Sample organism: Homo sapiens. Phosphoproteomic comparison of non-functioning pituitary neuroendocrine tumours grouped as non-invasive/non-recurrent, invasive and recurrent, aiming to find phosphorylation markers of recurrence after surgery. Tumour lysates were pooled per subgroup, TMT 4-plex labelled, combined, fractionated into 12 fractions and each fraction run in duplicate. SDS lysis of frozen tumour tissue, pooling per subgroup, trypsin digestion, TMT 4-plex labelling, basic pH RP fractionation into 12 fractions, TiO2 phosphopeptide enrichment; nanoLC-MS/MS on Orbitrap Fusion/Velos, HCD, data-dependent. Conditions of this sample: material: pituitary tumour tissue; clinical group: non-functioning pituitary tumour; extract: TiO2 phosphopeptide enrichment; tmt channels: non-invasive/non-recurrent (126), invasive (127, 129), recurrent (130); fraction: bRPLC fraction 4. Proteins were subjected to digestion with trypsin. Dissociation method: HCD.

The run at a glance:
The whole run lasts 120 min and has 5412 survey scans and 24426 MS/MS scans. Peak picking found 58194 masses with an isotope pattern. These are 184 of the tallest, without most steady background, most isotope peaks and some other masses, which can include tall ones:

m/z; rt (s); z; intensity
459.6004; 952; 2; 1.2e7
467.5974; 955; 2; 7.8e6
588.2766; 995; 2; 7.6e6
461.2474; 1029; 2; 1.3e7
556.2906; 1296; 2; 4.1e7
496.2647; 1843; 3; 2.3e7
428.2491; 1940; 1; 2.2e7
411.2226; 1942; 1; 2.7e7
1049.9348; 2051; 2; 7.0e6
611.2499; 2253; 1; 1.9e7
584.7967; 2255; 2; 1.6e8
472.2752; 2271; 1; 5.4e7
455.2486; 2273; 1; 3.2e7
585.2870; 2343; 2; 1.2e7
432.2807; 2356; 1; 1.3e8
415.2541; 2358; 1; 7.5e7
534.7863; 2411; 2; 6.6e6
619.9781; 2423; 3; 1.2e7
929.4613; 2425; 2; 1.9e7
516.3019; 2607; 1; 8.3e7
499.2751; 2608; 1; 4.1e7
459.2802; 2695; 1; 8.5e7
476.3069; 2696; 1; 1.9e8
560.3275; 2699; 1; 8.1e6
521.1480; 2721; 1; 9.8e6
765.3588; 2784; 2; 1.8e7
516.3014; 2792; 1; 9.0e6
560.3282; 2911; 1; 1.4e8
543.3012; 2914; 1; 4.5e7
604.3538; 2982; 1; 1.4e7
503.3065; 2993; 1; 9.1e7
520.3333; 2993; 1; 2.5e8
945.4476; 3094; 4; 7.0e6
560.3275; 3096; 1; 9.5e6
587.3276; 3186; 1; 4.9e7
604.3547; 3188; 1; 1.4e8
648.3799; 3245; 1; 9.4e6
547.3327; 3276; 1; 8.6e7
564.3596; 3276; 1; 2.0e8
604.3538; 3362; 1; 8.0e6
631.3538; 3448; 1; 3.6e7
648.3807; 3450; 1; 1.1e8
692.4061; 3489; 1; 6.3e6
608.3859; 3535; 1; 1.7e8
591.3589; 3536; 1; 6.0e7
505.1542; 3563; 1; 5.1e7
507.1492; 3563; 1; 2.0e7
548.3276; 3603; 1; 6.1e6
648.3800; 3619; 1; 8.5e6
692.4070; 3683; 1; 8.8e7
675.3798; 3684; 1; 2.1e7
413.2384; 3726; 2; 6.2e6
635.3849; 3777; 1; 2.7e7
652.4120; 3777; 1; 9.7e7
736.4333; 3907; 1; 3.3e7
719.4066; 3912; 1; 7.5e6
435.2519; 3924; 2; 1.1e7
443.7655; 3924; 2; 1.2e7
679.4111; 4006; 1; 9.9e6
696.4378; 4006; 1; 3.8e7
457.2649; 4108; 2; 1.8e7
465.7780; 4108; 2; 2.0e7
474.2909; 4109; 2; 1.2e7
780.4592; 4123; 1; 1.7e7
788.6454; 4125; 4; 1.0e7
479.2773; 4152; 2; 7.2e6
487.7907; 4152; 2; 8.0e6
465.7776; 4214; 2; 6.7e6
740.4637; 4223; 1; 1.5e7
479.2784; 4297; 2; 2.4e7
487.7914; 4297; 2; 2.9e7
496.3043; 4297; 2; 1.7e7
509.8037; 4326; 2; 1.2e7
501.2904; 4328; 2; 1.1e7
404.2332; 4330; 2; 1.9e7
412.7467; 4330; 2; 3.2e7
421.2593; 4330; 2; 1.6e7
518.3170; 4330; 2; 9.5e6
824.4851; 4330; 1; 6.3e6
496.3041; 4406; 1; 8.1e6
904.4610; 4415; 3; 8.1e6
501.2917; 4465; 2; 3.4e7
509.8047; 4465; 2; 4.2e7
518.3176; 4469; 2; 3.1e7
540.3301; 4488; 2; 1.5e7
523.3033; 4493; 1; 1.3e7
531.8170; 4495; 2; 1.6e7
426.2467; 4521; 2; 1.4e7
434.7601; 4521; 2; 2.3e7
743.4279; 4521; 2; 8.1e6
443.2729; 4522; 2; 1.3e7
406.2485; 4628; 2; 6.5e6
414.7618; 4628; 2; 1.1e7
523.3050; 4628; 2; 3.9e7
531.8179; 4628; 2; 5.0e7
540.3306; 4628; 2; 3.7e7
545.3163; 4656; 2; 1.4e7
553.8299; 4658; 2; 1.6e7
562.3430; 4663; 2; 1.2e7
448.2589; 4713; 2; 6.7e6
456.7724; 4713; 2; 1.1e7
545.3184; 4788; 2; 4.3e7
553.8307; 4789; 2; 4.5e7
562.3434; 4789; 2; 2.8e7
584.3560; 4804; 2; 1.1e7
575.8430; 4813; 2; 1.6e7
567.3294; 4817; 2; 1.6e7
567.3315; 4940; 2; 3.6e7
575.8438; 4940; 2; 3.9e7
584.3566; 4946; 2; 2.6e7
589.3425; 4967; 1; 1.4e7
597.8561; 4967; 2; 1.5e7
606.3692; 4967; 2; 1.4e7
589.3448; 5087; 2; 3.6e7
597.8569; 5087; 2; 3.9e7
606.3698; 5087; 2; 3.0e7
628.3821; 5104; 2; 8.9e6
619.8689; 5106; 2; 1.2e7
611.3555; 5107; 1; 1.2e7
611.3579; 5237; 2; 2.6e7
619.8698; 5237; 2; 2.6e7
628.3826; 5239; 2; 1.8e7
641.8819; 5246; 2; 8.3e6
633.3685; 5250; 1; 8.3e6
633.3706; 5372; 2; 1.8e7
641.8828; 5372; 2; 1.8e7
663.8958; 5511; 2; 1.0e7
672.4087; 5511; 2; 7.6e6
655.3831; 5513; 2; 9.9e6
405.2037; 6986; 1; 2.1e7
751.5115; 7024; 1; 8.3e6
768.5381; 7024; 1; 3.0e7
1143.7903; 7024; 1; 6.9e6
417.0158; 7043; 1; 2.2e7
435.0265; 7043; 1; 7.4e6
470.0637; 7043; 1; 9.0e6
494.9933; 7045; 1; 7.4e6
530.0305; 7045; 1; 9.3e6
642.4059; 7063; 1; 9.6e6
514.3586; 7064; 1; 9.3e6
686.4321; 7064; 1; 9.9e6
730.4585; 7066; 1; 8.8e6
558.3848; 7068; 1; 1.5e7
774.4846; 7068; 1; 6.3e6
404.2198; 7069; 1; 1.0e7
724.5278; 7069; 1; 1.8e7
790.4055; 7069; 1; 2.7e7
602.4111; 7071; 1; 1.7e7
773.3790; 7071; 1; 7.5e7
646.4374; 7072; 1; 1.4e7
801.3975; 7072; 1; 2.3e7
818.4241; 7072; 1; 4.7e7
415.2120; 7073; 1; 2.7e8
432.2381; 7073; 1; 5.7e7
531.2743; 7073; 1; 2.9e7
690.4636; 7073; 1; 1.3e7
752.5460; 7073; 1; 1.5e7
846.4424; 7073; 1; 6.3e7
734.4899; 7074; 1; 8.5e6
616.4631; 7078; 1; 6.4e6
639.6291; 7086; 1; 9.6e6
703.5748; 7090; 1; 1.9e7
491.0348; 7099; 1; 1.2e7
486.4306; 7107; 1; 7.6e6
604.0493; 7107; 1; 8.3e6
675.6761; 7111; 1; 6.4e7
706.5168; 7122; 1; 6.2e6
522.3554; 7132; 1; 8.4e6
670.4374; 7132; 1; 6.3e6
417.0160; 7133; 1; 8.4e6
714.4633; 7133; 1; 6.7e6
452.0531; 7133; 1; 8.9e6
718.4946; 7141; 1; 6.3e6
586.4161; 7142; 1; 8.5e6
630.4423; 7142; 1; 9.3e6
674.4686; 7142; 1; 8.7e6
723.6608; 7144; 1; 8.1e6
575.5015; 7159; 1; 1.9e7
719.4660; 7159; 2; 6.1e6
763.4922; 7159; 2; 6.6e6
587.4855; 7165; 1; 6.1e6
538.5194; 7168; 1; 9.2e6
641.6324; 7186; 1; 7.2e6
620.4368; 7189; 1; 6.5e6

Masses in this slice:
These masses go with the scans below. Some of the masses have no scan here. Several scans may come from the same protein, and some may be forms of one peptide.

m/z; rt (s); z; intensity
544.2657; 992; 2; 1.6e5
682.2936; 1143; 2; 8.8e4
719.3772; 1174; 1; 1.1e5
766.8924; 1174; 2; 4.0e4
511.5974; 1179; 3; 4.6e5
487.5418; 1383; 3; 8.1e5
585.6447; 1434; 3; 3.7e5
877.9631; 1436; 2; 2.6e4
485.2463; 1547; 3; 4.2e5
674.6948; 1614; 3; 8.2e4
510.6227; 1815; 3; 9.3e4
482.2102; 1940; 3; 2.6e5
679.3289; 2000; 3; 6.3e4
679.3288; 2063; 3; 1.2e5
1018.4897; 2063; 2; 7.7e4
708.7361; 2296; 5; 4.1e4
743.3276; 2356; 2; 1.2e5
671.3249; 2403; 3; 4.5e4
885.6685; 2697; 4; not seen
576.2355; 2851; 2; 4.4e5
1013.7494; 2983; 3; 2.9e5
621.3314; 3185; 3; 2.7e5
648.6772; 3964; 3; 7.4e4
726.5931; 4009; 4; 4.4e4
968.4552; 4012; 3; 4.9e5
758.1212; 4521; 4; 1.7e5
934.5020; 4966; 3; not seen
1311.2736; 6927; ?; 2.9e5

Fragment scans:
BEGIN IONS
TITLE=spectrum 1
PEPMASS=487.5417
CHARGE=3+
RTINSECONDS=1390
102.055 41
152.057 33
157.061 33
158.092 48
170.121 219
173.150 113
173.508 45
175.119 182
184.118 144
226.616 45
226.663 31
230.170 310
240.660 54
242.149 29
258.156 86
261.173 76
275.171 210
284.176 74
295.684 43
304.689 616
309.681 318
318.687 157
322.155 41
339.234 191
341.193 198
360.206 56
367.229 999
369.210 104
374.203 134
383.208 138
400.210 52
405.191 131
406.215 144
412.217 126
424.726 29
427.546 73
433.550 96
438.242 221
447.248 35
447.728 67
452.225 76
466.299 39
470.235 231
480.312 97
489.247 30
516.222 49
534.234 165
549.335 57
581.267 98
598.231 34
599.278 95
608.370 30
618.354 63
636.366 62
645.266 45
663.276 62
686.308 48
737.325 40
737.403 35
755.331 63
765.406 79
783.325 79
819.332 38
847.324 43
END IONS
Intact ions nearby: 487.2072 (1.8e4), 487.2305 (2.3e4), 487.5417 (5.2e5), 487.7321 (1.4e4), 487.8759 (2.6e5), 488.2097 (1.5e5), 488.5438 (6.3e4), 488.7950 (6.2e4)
Candidates: {"[TMT6plex]-HLS[Phospho]SEEM[Oxidation]M[Oxidation]R": 0.55, "[TMT6plex]-HLSS[Phospho]EEM[Oxidation]M[Oxidation]R": 0.40}
Same sequence; the site is what is uncertain.
From: Transcription elongation factor A protein-like 3 (TCEAL3, Q969E4) (or a close relative)
Explained peaks (first sequence): 102.06 imm(E), 158.09 y1-NH3, 175.12 y1, 184.12 b1²⁺, 230.17 tag ion, 240.66 b2²⁺, 258.16 y2-CH4SO, 275.17 b3-H3PO4²⁺, 318.69 b4-H3PO4²⁺, 322.16 y2, 339.23 a1, 367.23 b1, 383.21 b5-H3PO4²⁺, 405.19 y3-CH4SO, 447.73 b6-H3PO4²⁺, 480.31 b2, 534.23 y4-CH4SO, 549.34 b3-H3PO4, 598.23 y4, 636.37 b4-H3PO4, 663.28 y5-CH4SO, 765.41 b5-H3PO4

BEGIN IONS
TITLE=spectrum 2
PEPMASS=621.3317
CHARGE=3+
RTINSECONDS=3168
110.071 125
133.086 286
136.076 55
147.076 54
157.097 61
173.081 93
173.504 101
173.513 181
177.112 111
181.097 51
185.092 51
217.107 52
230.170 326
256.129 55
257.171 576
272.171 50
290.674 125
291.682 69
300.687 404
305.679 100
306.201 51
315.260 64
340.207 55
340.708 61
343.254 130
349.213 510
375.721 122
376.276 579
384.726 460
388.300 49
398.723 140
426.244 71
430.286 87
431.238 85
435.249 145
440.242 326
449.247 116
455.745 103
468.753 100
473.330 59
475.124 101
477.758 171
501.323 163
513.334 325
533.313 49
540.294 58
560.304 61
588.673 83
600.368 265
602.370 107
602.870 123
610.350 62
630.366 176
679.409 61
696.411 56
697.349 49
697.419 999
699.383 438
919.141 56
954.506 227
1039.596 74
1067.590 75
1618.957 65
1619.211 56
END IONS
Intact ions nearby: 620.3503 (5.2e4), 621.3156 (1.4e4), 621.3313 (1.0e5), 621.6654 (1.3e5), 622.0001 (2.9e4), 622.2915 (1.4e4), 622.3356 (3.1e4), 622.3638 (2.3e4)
Candidates: {"[TMT6plex]-ISAES[Phospho]PTGLPSHK[TMT6plex]": 0.99}
From: Synaptotagmin-like protein 4 (SYTL4, Q96C24)
Explained peaks: 110.07 imm(H), 157.10 int(PS-CO), 185.09 int(PS), 230.17 tag ion, 256.13 int(PTG), 257.17 y2²⁺, 291.68 y3-H2O²⁺, 300.69 y3²⁺, 315.26 a1, 340.21 y4-H2O²⁺, 343.25 b1, 349.21 y4²⁺, 376.28 y1, 430.29 b2, 473.33 a3, 501.32 b3, 513.33 y2, 533.31 y8²⁺, 588.67 p-H3PO4³⁺, 600.37 y3, 602.37 a4, 630.37 b4, 679.41 y4-H2O, 697.42 y4, 699.38 b5-H3PO4, 954.51 b8-H3PO4, 1067.59 b9-H3PO4

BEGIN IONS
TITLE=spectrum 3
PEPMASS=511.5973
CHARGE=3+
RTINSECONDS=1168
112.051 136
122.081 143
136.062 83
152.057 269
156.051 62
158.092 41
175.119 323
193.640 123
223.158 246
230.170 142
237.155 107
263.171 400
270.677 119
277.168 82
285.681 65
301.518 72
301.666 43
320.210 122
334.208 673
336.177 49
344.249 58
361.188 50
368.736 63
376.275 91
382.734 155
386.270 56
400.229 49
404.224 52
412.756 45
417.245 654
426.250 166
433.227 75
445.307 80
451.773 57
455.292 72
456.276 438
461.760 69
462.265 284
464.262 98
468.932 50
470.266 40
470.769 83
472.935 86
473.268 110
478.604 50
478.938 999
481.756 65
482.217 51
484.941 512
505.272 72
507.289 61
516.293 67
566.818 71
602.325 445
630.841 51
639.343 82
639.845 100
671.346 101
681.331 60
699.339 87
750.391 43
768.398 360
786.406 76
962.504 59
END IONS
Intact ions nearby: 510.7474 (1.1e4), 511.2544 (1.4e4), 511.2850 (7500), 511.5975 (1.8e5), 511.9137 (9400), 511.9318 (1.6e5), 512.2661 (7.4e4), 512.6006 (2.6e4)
Candidates: {"[TMT6plex]-RSPPPS[Phospho]PTTQR": 0.99}
From: Dynamin-3 (DNM3, Q9UQ16)
Explained peaks: 158.09 y1-NH3, 175.12 y1, 193.64 b1²⁺, 230.17 tag ion, 237.16 b2²⁺, 277.17 b3-NH3²⁺, 285.68 b3²⁺, 301.67 y5²⁺, 334.21 b4²⁺, 336.18 y6-H3PO4²⁺, 382.73 b5²⁺, 386.27 b1, 404.22 y3, 417.25 b6-H3PO4²⁺, 433.23 y8-H3PO4²⁺, 445.31 a2, 455.29 b2-H2O, 456.28 b2-NH3, 478.94 p-H3PO4³⁺, 481.76 y9-H3PO4²⁺, 482.22 y8²⁺, 505.27 y4, 516.29 b8-H3PO4²⁺, 566.82 b9-H3PO4²⁺, 602.33 y5, 671.35 y6-H3PO4, 768.40 y7-H3PO4, 962.50 y9-H3PO4

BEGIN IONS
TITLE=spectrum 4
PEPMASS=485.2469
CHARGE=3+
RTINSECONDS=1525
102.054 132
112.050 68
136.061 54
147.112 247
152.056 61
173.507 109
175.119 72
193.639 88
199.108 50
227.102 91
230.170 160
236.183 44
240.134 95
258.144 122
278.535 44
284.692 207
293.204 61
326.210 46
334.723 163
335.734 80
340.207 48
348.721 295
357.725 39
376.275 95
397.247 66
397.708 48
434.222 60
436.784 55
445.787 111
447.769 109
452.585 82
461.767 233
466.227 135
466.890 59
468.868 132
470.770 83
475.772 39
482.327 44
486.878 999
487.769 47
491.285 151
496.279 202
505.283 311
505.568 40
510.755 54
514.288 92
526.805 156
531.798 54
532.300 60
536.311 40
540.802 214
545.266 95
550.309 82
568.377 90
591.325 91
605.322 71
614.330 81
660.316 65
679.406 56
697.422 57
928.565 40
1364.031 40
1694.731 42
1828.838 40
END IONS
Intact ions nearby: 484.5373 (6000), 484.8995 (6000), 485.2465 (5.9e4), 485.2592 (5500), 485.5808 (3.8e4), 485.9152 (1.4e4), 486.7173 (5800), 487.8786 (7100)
Candidates: {"[TMT6plex]-Y[Phospho]SSQRM[Oxidation]K[TMT6plex]": 0.75}
From: CDK5 regulatory subunit-associated protein 3 (CDK5RAP3, Q96JB5), if the peptide is right
Explained peaks: 230.17 tag ion, 340.21 y3²⁺, 376.28 y1, 447.77 y5²⁺, 452.59 p-H3PO4³⁺, 466.23 b5²⁺, 491.29 y6²⁺, 679.41 y3

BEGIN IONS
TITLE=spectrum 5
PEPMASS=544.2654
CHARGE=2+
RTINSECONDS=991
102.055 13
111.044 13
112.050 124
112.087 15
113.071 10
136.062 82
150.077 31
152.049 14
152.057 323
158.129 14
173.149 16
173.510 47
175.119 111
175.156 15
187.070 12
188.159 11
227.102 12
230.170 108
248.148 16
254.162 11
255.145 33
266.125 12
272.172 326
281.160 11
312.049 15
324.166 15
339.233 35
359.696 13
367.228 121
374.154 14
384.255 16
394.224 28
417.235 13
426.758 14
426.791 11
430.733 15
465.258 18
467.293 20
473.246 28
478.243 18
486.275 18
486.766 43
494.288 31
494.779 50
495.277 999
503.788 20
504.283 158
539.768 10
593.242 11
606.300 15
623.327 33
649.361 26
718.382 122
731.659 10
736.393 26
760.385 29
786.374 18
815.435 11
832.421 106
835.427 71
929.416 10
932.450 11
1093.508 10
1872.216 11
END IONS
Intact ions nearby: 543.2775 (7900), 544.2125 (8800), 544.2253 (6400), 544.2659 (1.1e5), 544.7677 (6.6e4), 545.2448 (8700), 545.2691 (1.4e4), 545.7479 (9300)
Candidates: {"[TMT6plex]-HQPGS[Phospho]PR": 0.99}
From: Protein YIPF1 (YIPF1, Q9Y548)
Explained peaks: 112.09 imm(R-NH3), 175.12 y1, 230.17 tag ion, 254.16 y2-H2O, 255.15 y2-NH3, 272.17 y2, 339.23 a1, 359.70 b5-H3PO4²⁺, 367.23 b1, 467.29 a2, 593.24 y5, 623.33 y6-H3PO4, 649.36 b4, 718.38 b5-H3PO4, 815.44 b6-H3PO4

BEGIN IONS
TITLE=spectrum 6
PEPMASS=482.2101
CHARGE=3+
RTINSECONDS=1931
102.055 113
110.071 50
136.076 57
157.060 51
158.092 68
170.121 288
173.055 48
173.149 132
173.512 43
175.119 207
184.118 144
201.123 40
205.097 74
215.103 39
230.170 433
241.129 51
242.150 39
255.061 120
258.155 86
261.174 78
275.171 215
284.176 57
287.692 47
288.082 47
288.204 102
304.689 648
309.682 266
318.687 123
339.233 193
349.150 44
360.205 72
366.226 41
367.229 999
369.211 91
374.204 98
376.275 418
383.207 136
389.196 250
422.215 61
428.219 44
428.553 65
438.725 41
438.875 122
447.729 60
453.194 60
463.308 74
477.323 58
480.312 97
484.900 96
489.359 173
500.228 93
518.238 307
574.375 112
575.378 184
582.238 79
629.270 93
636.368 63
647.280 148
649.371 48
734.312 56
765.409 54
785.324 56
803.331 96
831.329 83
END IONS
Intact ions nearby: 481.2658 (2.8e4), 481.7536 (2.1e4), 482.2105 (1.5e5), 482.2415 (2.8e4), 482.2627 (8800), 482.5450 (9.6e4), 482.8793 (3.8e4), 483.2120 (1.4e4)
Candidates: {"[TMT6plex]-HLS[Phospho]SEEMM[Oxidation]R": 0.50, "[TMT6plex]-HLSS[Phospho]EEMM[Oxidation]R": 0.30, "[TMT6plex]-HLSS[Phospho]EEM[Oxidation]MR": 0.20}
Same sequence; the site is what is uncertain.
From: Transcription elongation factor A protein-like 3 (TCEAL3, Q969E4) (or a close relative)
Explained peaks (first sequence): 102.06 imm(E), 110.07 imm(H), 158.09 y1-NH3, 175.12 y1, 184.12 b1²⁺, 230.17 tag ion, 258.16 y2-CH4SO, 275.17 b3-H3PO4²⁺, 318.69 b4-H3PO4²⁺, 339.23 a1, 367.23 b1, 383.21 b5-H3PO4²⁺, 389.20 y3-CH4SO, 447.73 b6-H3PO4²⁺, 453.19 y3, 480.31 b2, 518.24 y4-CH4SO, 582.24 y4, 636.37 b4-H3PO4, 647.28 y5-CH4SO, 734.31 y6-CH4SO, 765.41 b5-H3PO4

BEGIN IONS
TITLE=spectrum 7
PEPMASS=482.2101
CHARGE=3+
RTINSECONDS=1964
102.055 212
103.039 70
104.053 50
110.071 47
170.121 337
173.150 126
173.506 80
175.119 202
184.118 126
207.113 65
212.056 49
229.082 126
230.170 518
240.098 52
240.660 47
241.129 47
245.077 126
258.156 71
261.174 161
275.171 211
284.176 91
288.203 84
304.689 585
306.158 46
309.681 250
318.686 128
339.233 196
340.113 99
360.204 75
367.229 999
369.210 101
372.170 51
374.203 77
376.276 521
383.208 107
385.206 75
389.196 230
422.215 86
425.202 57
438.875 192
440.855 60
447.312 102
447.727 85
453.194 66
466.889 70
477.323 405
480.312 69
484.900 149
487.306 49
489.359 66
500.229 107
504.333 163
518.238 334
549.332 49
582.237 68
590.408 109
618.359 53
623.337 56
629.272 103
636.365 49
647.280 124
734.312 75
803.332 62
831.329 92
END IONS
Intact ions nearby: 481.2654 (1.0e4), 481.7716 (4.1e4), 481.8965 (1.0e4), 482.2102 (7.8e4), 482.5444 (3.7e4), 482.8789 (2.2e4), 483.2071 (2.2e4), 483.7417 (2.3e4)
Candidates: {"[TMT6plex]-HLS[Phospho]SEEM[Oxidation]MR": 0.65, "[TMT6plex]-HLSS[Phospho]EEM[Oxidation]MR": 0.25, "[TMT6plex]-HLSS[Phospho]EEMM[Oxidation]R": 0.05}
Same sequence; the site is what is uncertain.
From: Transcription elongation factor A protein-like 3 (TCEAL3, Q969E4) (or a close relative)
Explained peaks (first sequence): 102.06 imm(E), 104.05 imm(M), 110.07 imm(H), 175.12 y1, 184.12 b1²⁺, 230.17 tag ion, 240.66 b2²⁺, 275.17 b3-H3PO4²⁺, 306.16 y2, 318.69 b4-H3PO4²⁺, 339.23 a1, 367.23 b1, 383.21 b5-H3PO4²⁺, 389.20 y3-CH4SO, 447.73 b6-H3PO4²⁺, 453.19 y3, 480.31 b2, 518.24 y4-CH4SO, 549.33 b3-H3PO4, 582.24 y4, 636.37 b4-H3PO4, 647.28 y5-CH4SO, 734.31 y6-CH4SO

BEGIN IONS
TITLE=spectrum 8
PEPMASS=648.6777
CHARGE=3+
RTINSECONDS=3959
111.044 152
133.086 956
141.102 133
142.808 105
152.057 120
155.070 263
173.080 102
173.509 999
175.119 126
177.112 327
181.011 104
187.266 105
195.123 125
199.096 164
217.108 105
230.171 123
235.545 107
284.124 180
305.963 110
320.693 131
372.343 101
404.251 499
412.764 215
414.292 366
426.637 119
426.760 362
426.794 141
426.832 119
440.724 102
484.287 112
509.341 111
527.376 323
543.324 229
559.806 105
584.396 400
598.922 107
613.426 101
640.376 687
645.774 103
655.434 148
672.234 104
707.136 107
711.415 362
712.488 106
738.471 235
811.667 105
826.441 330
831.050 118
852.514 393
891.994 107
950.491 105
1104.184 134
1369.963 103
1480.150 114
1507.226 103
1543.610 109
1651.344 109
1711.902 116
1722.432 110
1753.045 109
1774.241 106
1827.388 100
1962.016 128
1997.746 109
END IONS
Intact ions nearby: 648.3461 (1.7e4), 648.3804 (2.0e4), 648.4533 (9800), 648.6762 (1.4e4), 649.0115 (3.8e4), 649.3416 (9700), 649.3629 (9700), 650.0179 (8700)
Candidates: {"[TMT6plex]-ALIGAT[Phospho]NPADAPPGTIR": 0.99}
From: Nucleoside diphosphate kinase 3 (NME3, Q13232)
Explained peaks: 175.12 y1, 230.17 tag ion, 284.12 int(PAD), 320.69 y6²⁺, 414.29 b2, 527.38 b3, 543.32 y5, 584.40 b4, 640.38 y6, 655.43 b5, 711.42 y7, 738.47 b6-H3PO4, 826.44 y8, 852.51 b7-H3PO4, 950.49 b7

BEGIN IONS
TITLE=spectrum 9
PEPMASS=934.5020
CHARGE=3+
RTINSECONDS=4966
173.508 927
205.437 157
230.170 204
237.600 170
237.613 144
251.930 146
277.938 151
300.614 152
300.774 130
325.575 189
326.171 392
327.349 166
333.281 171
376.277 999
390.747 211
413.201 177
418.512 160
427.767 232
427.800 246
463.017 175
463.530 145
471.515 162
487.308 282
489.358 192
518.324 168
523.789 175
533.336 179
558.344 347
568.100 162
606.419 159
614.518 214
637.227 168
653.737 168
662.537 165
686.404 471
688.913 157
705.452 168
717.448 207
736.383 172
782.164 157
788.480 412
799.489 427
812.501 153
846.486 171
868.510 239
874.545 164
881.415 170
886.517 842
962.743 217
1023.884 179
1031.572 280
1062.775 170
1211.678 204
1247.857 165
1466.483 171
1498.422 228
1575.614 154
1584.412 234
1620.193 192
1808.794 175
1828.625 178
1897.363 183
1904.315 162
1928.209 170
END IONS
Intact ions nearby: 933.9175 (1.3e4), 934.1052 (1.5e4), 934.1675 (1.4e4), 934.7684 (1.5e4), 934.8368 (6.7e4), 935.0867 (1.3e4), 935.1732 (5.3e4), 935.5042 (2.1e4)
Candidates: {"[TMT6plex]-ASVAQLSPLDSETLENEANNIK[TMT6plex]": 0.99}
From: Laminin subunit gamma-1 (LAMC1, P11047)
Explained peaks: 230.17 tag ion, 326.17 int(PLD), 376.28 y1, 413.20 int(SPLD), 487.31 b3, 489.36 y2, 558.34 b4, 686.40 b5, 717.45 y4, 788.48 y5, 799.49 b6, 868.51 b7-H2O, 886.52 b7, 1031.57 y7, 1211.68 b10

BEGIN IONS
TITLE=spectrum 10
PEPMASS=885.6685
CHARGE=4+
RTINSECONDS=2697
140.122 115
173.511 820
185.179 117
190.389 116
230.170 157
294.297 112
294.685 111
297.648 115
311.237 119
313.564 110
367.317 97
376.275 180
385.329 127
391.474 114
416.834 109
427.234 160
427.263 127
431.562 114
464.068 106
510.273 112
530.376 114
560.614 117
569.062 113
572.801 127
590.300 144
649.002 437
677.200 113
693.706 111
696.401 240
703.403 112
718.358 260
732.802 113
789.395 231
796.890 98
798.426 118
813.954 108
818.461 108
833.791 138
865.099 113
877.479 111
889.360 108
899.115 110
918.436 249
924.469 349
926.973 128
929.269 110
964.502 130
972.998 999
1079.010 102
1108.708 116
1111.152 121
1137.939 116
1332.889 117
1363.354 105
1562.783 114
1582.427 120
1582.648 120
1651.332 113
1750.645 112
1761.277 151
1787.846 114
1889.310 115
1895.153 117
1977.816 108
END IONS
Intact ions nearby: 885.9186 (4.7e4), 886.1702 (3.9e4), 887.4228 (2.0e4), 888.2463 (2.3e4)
Candidates: {"[TMT6plex]-GSSEQAESDNM[Oxidation]DVPPEDDSK[TMT6plex]EGAGEQK[TMT6plex]": 0.90}
From: Interleukin enhancer-binding factor 3 (ILF3, Q12906)
Explained peaks: 230.17 tag ion, 376.28 y1, 590.30 b4, 649.00 y14³⁺, 696.40 y9²⁺, 718.36 b5, 789.40 b6, 818.46 y6, 918.44 b7, 924.47 y13²⁺, 973.00 y14²⁺

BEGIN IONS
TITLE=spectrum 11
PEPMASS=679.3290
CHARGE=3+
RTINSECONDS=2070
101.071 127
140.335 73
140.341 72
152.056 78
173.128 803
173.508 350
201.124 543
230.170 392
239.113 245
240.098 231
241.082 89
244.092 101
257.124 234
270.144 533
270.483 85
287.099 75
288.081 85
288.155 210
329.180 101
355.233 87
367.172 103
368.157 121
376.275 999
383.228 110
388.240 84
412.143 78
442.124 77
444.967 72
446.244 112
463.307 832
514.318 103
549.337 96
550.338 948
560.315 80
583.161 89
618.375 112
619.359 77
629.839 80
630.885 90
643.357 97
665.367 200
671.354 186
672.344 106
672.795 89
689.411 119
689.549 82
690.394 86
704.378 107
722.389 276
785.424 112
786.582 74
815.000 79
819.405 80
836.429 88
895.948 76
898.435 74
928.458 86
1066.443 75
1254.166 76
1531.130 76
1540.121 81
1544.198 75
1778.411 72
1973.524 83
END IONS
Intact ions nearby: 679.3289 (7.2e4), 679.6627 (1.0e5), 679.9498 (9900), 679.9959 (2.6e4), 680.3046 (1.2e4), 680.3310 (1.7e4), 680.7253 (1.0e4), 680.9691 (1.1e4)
Candidates: {"SLSLQQQQDGDNGDSSK[TMT6plex]": 0.99}
From: Ubiquitin carboxyl-terminal hydrolase 47 (USP47, Q96K76)
Explained peaks: 101.07 imm(Q), 173.13 a2, 201.12 b2, 230.17 tag ion, 244.09 int(QD), 257.12 int(QQ), 270.14 b3-H2O, 287.10 int(GDN), 288.08 int(DGD), 288.16 b3, 329.18 int(SLQ), 376.28 y1, 383.23 b4-H2O, 463.31 y2, 550.34 y3, 665.37 y4, 704.38 y5-H2O, 722.39 y5, 819.41 y6-NH3, 836.43 y6

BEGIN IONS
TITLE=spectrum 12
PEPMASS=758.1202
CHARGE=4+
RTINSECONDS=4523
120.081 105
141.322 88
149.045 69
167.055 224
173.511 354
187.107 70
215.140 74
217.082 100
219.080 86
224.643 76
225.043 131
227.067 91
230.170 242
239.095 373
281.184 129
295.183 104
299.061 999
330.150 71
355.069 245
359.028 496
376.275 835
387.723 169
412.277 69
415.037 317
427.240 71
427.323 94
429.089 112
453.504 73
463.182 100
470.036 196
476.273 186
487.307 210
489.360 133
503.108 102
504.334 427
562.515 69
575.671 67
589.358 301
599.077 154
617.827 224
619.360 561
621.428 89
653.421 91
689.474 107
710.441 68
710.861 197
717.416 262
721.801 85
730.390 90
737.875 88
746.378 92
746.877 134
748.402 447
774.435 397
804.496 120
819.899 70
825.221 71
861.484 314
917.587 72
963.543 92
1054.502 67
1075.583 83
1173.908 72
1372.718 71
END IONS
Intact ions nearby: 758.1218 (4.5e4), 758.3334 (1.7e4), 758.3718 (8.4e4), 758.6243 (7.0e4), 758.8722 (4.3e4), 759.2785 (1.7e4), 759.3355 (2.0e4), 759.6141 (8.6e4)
Candidates: {"[TMT6plex]-M[Oxidation]VIQGPSS[Phospho]PQGEAM[Oxidation]VTDVLEDQK[TMT6plex]": 0.70, "[TMT6plex]-M[Oxidation]VIQGPS[Phospho]SPQGEAM[Oxidation]VTDVLEDQK[TMT6plex]": 0.15}
Same sequence; the site is what is uncertain.
From: TP53-binding protein 1 (TP53BP1, Q12888)
Explained peaks (first sequence): 230.17 tag ion, 376.28 y1, 412.28 b2-CH4SO, 463.18 int(M[Oxidation]VTD), 476.27 b2, 487.31 y2-NH3, 504.33 y2, 589.36 b3, 619.36 y3, 653.42 b4-CH4SO, 710.44 b5-CH4SO, 717.42 b4, 730.39 y4-H2O, 748.40 y4, 774.44 b5, 861.48 y5, 1075.58 y7

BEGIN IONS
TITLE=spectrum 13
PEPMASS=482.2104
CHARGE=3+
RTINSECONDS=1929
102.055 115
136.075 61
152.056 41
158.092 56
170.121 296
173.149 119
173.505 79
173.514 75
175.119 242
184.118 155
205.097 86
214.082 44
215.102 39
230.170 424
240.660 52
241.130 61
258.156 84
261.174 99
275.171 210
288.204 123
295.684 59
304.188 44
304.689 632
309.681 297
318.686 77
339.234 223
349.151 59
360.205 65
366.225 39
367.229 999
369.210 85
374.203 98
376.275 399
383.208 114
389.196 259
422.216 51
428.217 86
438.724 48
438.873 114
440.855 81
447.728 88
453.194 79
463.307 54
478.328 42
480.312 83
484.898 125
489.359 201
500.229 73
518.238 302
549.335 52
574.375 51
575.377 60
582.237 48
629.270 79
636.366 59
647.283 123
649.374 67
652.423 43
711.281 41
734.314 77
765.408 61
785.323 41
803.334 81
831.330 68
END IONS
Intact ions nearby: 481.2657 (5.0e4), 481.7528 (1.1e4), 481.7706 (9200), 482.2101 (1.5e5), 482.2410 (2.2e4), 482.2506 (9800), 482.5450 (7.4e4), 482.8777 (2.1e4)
Candidates: {"[TMT6plex]-HLS[Phospho]SEEM[Oxidation]MR": 0.80, "[TMT6plex]-HLSS[Phospho]EEMM[Oxidation]R": 0.10, "[TMT6plex]-HLSS[Phospho]EEM[Oxidation]MR": 0.05}
Same sequence; the site is what is uncertain.
From: Transcription elongation factor A protein-like 3 (TCEAL3, Q969E4) (or a close relative)
Explained peaks (first sequence): 102.06 imm(E), 158.09 y1-NH3, 175.12 y1, 184.12 b1²⁺, 230.17 tag ion, 240.66 b2²⁺, 275.17 b3-H3PO4²⁺, 318.69 b4-H3PO4²⁺, 339.23 a1, 367.23 b1, 383.21 b5-H3PO4²⁺, 389.20 y3-CH4SO, 447.73 b6-H3PO4²⁺, 453.19 y3, 480.31 b2, 518.24 y4-CH4SO, 549.34 b3-H3PO4, 582.24 y4, 636.37 b4-H3PO4, 647.28 y5-CH4SO, 711.28 y5, 734.31 y6-CH4SO, 765.41 b5-H3PO4

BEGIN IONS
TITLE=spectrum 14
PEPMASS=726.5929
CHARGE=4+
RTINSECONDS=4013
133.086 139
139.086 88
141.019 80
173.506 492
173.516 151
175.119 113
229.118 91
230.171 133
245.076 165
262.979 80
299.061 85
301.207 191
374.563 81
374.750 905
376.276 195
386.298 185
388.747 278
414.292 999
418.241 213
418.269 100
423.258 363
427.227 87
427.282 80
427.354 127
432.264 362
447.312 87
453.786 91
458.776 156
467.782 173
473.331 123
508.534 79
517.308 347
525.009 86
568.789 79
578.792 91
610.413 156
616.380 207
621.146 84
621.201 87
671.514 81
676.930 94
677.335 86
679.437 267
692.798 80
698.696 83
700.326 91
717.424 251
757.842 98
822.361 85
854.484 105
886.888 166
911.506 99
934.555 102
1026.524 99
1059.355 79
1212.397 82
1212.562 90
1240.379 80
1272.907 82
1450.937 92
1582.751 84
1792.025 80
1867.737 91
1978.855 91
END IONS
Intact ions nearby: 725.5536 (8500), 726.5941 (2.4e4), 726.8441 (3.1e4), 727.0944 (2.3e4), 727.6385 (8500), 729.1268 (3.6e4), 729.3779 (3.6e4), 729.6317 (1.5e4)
Candidates: {"[TMT6plex]-AIPVS[Phospho]PSAVEEDEDEDGHTVVATAR": 0.95}
From: Tight junction protein 1 (TJP1, Q07157)
Explained peaks: 175.12 y1, 230.17 tag ion, 301.21 b1, 386.30 a2, 414.29 b2, 418.24 y4, 517.31 y5, 610.41 b4, 616.38 y6, 679.44 b5-H3PO4, 700.33 y13²⁺, 717.42 y7, 757.84 y14²⁺, 822.36 y15²⁺, 854.48 y8, 886.89 y16²⁺, 911.51 y9, 934.56 b8-H3PO4, 1026.52 y10

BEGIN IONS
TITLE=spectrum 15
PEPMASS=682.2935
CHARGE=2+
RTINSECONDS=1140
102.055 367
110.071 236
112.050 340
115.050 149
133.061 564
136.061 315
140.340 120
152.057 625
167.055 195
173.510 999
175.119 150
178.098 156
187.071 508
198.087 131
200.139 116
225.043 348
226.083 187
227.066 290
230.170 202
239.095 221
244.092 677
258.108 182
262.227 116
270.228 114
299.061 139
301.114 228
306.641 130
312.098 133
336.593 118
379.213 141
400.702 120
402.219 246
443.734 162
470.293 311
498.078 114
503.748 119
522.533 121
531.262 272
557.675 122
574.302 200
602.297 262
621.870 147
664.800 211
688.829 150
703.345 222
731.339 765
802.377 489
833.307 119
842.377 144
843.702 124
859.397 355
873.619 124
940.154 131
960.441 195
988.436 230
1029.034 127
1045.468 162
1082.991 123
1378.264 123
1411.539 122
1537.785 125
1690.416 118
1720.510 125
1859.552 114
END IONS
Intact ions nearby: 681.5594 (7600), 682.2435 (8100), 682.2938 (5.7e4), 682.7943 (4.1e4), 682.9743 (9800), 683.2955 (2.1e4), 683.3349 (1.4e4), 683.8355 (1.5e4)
Candidates: {"[TMT6plex]-GDEAEAGEGGEN": 0.99}
From: 14-3-3 protein zeta/delta (YWHAZ, P63104)
Explained peaks: 102.06 imm(E), 115.05 y1-H2O, 133.06 y1, 230.17 tag ion, 244.09 y2-H2O, 258.11 int(EAG), 301.11 y3-H2O, 402.22 b2, 531.26 b3, 574.30 a4, 602.30 b4, 703.35 a5, 731.34 b5, 802.38 b6, 859.40 b7, 960.44 a8, 988.44 b8, 1045.47 b9

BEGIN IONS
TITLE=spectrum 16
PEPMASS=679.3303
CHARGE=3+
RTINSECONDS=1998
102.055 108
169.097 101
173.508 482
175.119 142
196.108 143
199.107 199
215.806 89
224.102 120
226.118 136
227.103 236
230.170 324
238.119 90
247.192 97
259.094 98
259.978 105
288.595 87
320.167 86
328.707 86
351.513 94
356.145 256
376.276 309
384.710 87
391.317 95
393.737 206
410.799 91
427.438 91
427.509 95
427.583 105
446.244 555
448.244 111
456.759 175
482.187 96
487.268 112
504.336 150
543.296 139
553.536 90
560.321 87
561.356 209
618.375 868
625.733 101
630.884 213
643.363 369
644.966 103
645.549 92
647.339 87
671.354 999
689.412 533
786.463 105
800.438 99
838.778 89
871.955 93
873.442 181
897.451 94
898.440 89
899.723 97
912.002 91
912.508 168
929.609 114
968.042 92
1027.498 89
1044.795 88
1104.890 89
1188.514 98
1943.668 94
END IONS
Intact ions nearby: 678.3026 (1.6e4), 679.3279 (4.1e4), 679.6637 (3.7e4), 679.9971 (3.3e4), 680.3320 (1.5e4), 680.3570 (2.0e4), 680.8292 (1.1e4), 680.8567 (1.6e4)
Candidates: {"[TMT6plex]-SEPQPEEGS[Phospho]PAGGQK[TMT6plex]": 0.99}
From: DNA (cytosine-5)-methyltransferase 3A (DNMT3A, Q9Y6K1)
Explained peaks: 102.06 imm(E), 169.10 int(PA), 199.11 int(EP-CO), 226.12 int(PQ), 227.10 int(EP), 230.17 tag ion, 259.09 int(EE), 356.15 int(PEE), 376.28 y1, 393.74 y6²⁺, 446.24 b2, 456.76 y8-H3PO4²⁺, 504.34 y2, 543.30 b3, 561.36 y3, 618.38 y4, 643.36 a4, 671.35 b4, 689.41 y5, 786.46 y6, 897.45 b6, 898.44 b6 13C, 912.51 y8-H3PO4

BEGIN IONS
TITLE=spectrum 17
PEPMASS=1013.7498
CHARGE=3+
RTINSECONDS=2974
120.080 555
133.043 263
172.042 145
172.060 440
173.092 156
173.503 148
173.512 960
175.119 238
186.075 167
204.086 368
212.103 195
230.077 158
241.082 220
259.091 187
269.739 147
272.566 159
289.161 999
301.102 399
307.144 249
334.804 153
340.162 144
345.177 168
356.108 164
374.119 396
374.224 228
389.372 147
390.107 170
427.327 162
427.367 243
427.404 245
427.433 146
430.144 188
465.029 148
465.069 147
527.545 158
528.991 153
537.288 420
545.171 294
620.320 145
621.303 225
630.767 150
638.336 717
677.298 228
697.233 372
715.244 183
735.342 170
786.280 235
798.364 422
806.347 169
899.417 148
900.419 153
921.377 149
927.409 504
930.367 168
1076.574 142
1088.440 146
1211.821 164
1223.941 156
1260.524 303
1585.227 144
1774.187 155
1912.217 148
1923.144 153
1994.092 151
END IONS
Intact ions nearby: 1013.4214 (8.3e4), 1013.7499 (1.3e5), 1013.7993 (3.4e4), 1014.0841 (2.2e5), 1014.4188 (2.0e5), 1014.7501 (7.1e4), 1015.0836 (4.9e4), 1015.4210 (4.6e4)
Candidates: {"[TMT6plex]-GSYTC[Carbamidomethyl]EC[Carbamidomethyl]NDGFTASPNQDEC[Carbamidomethyl]LDNR": 0.90}
From: Fibrillin-1 (FBN1, P35555)
Explained peaks: 120.08 imm(F), 133.04 imm(C(cam)), 175.12 y1, 289.16 y2, 340.16 int(PNQ), 374.22 b2, 390.11 int(C[Carbamidomethyl]ND), 537.29 b3, 620.32 b4-H2O, 630.77 y10²⁺, 638.34 b4, 677.30 y5, 798.36 b5, 806.35 y6, 899.42 a6, 900.42 a6 13C, 921.38 y7, 927.41 b6, 1260.52 y10

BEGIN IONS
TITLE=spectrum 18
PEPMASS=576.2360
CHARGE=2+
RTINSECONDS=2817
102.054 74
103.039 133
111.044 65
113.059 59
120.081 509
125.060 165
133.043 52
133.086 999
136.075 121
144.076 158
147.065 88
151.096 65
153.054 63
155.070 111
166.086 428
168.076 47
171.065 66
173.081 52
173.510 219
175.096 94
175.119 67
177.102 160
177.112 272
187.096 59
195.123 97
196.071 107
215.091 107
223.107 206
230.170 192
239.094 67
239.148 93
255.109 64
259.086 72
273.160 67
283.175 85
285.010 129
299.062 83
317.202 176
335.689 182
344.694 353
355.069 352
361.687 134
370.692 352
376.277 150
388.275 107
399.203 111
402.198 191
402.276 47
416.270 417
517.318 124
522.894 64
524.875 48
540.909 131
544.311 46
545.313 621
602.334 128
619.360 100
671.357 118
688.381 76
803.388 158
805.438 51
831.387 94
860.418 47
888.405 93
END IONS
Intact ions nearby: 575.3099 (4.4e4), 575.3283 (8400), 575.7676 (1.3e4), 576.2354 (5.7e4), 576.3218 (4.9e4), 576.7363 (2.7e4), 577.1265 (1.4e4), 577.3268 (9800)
Candidates: {"[TMT6plex]-SVEGS[Phospho]C[Carbamidomethyl]GF": 0.99}
From: Somatotropin (GH1, P01241) (or a close relative)
Explained peaks: 102.05 imm(E), 120.08 imm(F), 133.04 imm(C(cam)), 166.09 y1, 223.11 y2, 230.17 tag ion, 317.20 b1, 388.28 a2, 416.27 b2, 517.32 a3, 545.31 b3, 602.33 b4, 671.36 b5-H3PO4, 831.39 b6-H3PO4, 888.41 b7-H3PO4

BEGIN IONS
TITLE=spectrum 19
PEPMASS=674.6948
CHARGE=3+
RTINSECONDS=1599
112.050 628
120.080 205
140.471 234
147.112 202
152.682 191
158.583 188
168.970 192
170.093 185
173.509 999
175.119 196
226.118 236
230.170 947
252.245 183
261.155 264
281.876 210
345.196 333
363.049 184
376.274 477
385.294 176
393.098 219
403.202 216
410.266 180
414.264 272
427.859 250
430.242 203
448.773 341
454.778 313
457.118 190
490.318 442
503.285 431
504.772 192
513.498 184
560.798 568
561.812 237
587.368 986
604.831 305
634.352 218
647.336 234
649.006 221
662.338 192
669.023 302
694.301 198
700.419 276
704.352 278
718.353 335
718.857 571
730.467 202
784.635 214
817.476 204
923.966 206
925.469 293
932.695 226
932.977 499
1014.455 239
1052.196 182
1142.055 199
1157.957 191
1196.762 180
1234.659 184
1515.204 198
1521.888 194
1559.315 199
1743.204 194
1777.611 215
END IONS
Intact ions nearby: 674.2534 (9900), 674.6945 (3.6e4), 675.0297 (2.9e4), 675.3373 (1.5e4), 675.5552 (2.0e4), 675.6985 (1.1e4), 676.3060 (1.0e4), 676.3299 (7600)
Candidates: {"[TMT6plex]-DSTK[TMT6plex]DDNSNPGGK[TMT6plex]": 0.99}
From: Secretogranin-3 (SCG3, Q8WXD2)
Explained peaks: 230.17 tag ion, 345.20 b1, 376.27 y1, 490.32 y3, 503.29 b5²⁺, 560.80 b6²⁺, 587.37 y4, 669.02 p-NH3³⁺, 718.35 b9²⁺, 718.86 b9²⁺ 13C

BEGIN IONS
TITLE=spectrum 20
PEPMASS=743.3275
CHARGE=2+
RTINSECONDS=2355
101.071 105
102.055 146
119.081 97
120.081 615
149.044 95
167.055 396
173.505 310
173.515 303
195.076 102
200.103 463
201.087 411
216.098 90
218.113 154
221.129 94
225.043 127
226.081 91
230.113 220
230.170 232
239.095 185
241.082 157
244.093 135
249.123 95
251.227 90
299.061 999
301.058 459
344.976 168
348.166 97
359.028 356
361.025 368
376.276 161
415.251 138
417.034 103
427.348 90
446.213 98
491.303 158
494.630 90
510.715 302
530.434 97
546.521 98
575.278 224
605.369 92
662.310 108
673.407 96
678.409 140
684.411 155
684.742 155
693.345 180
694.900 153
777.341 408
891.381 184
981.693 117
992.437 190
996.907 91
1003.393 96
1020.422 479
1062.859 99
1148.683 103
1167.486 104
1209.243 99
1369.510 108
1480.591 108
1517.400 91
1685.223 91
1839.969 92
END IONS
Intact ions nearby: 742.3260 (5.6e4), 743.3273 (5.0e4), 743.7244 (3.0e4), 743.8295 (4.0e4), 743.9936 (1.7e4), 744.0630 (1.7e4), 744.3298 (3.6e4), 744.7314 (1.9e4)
Candidates: {"[TMT6plex]-ANC[Carbamidomethyl]SDNEFTQA": 0.99}
From: MICOS complex subunit MIC60 (IMMT, Q16891)
Explained peaks: 101.07 imm(Q), 102.06 imm(E), 120.08 imm(F), 200.10 y2-H2O, 201.09 y2-NH3, 218.11 y2, 230.17 tag ion, 415.25 b2, 575.28 b3, 662.31 b4, 777.34 b5, 891.38 b6, 992.44 a7, 1003.39 b7-NH3, 1020.42 b7, 1167.49 b8

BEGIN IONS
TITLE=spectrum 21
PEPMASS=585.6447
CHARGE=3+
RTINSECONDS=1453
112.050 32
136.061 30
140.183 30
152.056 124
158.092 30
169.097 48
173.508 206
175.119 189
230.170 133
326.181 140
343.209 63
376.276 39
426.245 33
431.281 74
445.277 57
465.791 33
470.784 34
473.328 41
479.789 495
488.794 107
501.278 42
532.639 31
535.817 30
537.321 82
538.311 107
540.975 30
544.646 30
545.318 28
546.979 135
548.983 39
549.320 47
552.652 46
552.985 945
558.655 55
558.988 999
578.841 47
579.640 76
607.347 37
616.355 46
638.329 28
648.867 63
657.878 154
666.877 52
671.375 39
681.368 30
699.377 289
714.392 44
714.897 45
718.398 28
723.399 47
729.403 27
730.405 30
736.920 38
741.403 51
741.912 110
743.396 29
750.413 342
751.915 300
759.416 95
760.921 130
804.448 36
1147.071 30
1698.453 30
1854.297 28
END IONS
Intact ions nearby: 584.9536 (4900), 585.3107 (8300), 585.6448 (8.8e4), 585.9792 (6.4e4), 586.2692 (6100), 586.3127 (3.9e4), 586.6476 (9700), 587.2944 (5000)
Candidates: {"[TMT6plex]-SQSK[TMT6plex]S[Phospho]PTGTPAR": 0.95}
From: Transformer-2 protein homolog alpha (TRA2A, Q13595)
Explained peaks: 158.09 y1-NH3, 175.12 y1, 230.17 tag ion, 326.18 y3-NH3, 343.21 y3, 426.25 y4-H2O, 479.79 b5-H3PO4²⁺, 501.28 y5, 552.99 p-H3PO4³⁺, 578.84 b7-H3PO4²⁺, 579.64 p-H2O³⁺, 607.35 b8-H3PO4²⁺, 657.88 b9-H3PO4²⁺, 681.37 y7-H2O, 699.38 y7, 741.91 b11-H3PO4²⁺

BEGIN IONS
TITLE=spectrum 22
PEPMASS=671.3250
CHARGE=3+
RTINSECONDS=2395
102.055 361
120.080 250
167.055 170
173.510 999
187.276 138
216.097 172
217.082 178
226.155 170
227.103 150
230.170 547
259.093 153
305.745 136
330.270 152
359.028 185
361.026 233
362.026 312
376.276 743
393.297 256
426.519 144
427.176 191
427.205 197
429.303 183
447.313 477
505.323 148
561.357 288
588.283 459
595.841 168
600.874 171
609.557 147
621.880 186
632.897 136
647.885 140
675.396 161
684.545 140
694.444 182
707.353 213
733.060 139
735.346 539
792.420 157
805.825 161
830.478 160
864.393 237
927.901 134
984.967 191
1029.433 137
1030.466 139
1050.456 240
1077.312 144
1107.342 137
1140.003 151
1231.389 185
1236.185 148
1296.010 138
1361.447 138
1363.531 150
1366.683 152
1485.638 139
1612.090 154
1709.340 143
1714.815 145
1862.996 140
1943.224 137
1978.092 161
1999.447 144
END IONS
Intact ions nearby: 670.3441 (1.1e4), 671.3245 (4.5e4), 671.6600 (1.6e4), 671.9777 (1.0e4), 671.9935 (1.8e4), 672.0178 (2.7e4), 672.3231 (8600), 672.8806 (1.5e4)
Candidates: {"[TMT6plex]-DGGEFEEGASENNAK[TMT6plex]": 0.99}
From: 17S U2 SnRNP complex component HTATSF1 (HTATSF1, O43719)
Explained peaks: 102.06 imm(E), 120.08 imm(F), 216.10 int(GAS), 230.17 tag ion, 376.28 y1, 429.30 y2-H2O, 447.31 y2, 561.36 y3, 588.28 b4, 675.40 y4, 707.35 a5, 735.35 b5, 864.39 b6, 1050.46 b8

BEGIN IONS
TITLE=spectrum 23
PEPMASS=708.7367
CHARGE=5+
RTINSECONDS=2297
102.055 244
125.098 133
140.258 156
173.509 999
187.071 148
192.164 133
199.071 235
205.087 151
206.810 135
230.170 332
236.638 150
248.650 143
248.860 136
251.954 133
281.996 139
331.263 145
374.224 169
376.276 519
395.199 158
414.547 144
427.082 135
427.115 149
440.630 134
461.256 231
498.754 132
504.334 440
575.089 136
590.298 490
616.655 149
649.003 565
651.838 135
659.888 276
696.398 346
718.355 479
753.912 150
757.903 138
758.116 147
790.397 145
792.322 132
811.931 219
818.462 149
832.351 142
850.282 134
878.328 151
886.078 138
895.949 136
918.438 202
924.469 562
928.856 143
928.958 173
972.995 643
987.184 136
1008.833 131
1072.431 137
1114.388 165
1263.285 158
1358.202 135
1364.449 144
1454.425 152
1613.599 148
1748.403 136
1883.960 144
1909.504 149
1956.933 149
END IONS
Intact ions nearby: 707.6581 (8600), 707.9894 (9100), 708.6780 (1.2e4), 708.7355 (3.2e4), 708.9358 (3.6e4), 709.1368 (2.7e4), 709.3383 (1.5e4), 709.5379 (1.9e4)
Same neutral mass as scan 10, at another charge, but 7 min earlier. The peaks in common include that scan's b5, b7, y1, y6, y9²⁺, y13²⁺, y14²⁺ and y14³⁺.
Candidates: {"[TMT6plex]-GSSEQAESDNM[Oxidation]DVPPEDDSK[TMT6plex]EGAGEQK[TMT6plex]": 0.90}
From: Interleukin enhancer-binding factor 3 (ILF3, Q12906)
Explained peaks: 102.06 imm(E), 230.17 tag ion, 374.22 b2, 376.28 y1, 461.26 b3, 504.33 y2, 590.30 b4, 616.66 y13³⁺, 649.00 y14³⁺, 696.40 y9²⁺, 718.36 b5, 753.91 y10²⁺, 818.46 y6, 918.44 b7, 924.47 y13²⁺, 973.00 y14²⁺

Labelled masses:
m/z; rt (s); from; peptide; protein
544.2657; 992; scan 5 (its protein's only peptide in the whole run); [TMT6plex]-HQPGS[Phospho]PR; YIPF1 (rests on one peptide)
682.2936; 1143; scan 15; [TMT6plex]-GDEAEAGEGGEN; YWHAZ
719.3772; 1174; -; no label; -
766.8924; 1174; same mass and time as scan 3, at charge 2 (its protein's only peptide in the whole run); [TMT6plex]-RSPPPS[Phospho]PTTQR; DNM3 (rests on one peptide)
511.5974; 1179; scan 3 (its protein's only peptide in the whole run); [TMT6plex]-RSPPPS[Phospho]PTTQR; DNM3 (rests on one peptide)
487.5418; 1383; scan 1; [TMT6plex]-HLS[Phospho]SEEM[Oxidation]M[Oxidation]R (site uncertain); TCEAL3 (or a close relative)
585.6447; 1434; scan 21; [TMT6plex]-SQSK[TMT6plex]S[Phospho]PTGTPAR; TRA2A
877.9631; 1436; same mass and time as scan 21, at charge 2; [TMT6plex]-SQSK[TMT6plex]S[Phospho]PTGTPAR; TRA2A
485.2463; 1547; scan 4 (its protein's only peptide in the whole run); [TMT6plex]-Y[Phospho]SSQRM[Oxidation]K[TMT6plex] (uncertain); CDK5RAP3, if the peptide is right (rests on one peptide)
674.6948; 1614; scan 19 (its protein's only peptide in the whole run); [TMT6plex]-DSTK[TMT6plex]DDNSNPGGK[TMT6plex]; SCG3 (rests on one peptide)
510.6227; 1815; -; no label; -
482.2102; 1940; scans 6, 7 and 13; [TMT6plex]-HLS[Phospho]SEEM[Oxidation]MR (site uncertain); TCEAL3 (or a close relative)
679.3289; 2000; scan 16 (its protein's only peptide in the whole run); [TMT6plex]-SEPQPEEGS[Phospho]PAGGQK[TMT6plex]; DNMT3A (rests on one peptide)
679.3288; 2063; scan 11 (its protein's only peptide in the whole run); SLSLQQQQDGDNGDSSK[TMT6plex]; USP47 (rests on one peptide)
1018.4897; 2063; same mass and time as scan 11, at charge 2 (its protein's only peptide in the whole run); SLSLQQQQDGDNGDSSK[TMT6plex]; USP47 (rests on one peptide)
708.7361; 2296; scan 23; [TMT6plex]-GSSEQAESDNM[Oxidation]DVPPEDDSK[TMT6plex]EGAGEQK[TMT6plex]; ILF3
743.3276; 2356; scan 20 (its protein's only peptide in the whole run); [TMT6plex]-ANC[Carbamidomethyl]SDNEFTQA; IMMT (rests on one peptide)
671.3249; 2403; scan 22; [TMT6plex]-DGGEFEEGASENNAK[TMT6plex]; HTATSF1
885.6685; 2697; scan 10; [TMT6plex]-GSSEQAESDNM[Oxidation]DVPPEDDSK[TMT6plex]EGAGEQK[TMT6plex]; ILF3
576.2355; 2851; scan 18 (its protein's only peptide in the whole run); [TMT6plex]-SVEGS[Phospho]C[Carbamidomethyl]GF; GH1 (or a close relative) (rests on one peptide)
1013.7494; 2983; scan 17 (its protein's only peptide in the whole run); [TMT6plex]-GSYTC[Carbamidomethyl]EC[Carbamidomethyl]NDGFTASPNQDEC[Carbamidomethyl]LDNR; FBN1 (rests on one peptide)
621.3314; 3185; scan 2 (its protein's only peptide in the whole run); [TMT6plex]-ISAES[Phospho]PTGLPSHK[TMT6plex]; SYTL4 (rests on one peptide)
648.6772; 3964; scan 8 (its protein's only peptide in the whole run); [TMT6plex]-ALIGAT[Phospho]NPADAPPGTIR; NME3 (rests on one peptide)
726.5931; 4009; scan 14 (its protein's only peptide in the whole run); [TMT6plex]-AIPVS[Phospho]PSAVEEDEDEDGHTVVATAR; TJP1 (rests on one peptide)
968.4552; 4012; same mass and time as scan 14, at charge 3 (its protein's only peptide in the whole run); [TMT6plex]-AIPVS[Phospho]PSAVEEDEDEDGHTVVATAR; TJP1 (rests on one peptide)
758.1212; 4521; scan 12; [TMT6plex]-M[Oxidation]VIQGPSS[Phospho]PQGEAM[Oxidation]VTDVLEDQK[TMT6plex] (site uncertain); TP53BP1
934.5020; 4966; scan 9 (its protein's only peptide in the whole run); [TMT6plex]-ASVAQLSPLDSETLENEANNIK[TMT6plex]; LAMC1 (rests on one peptide)
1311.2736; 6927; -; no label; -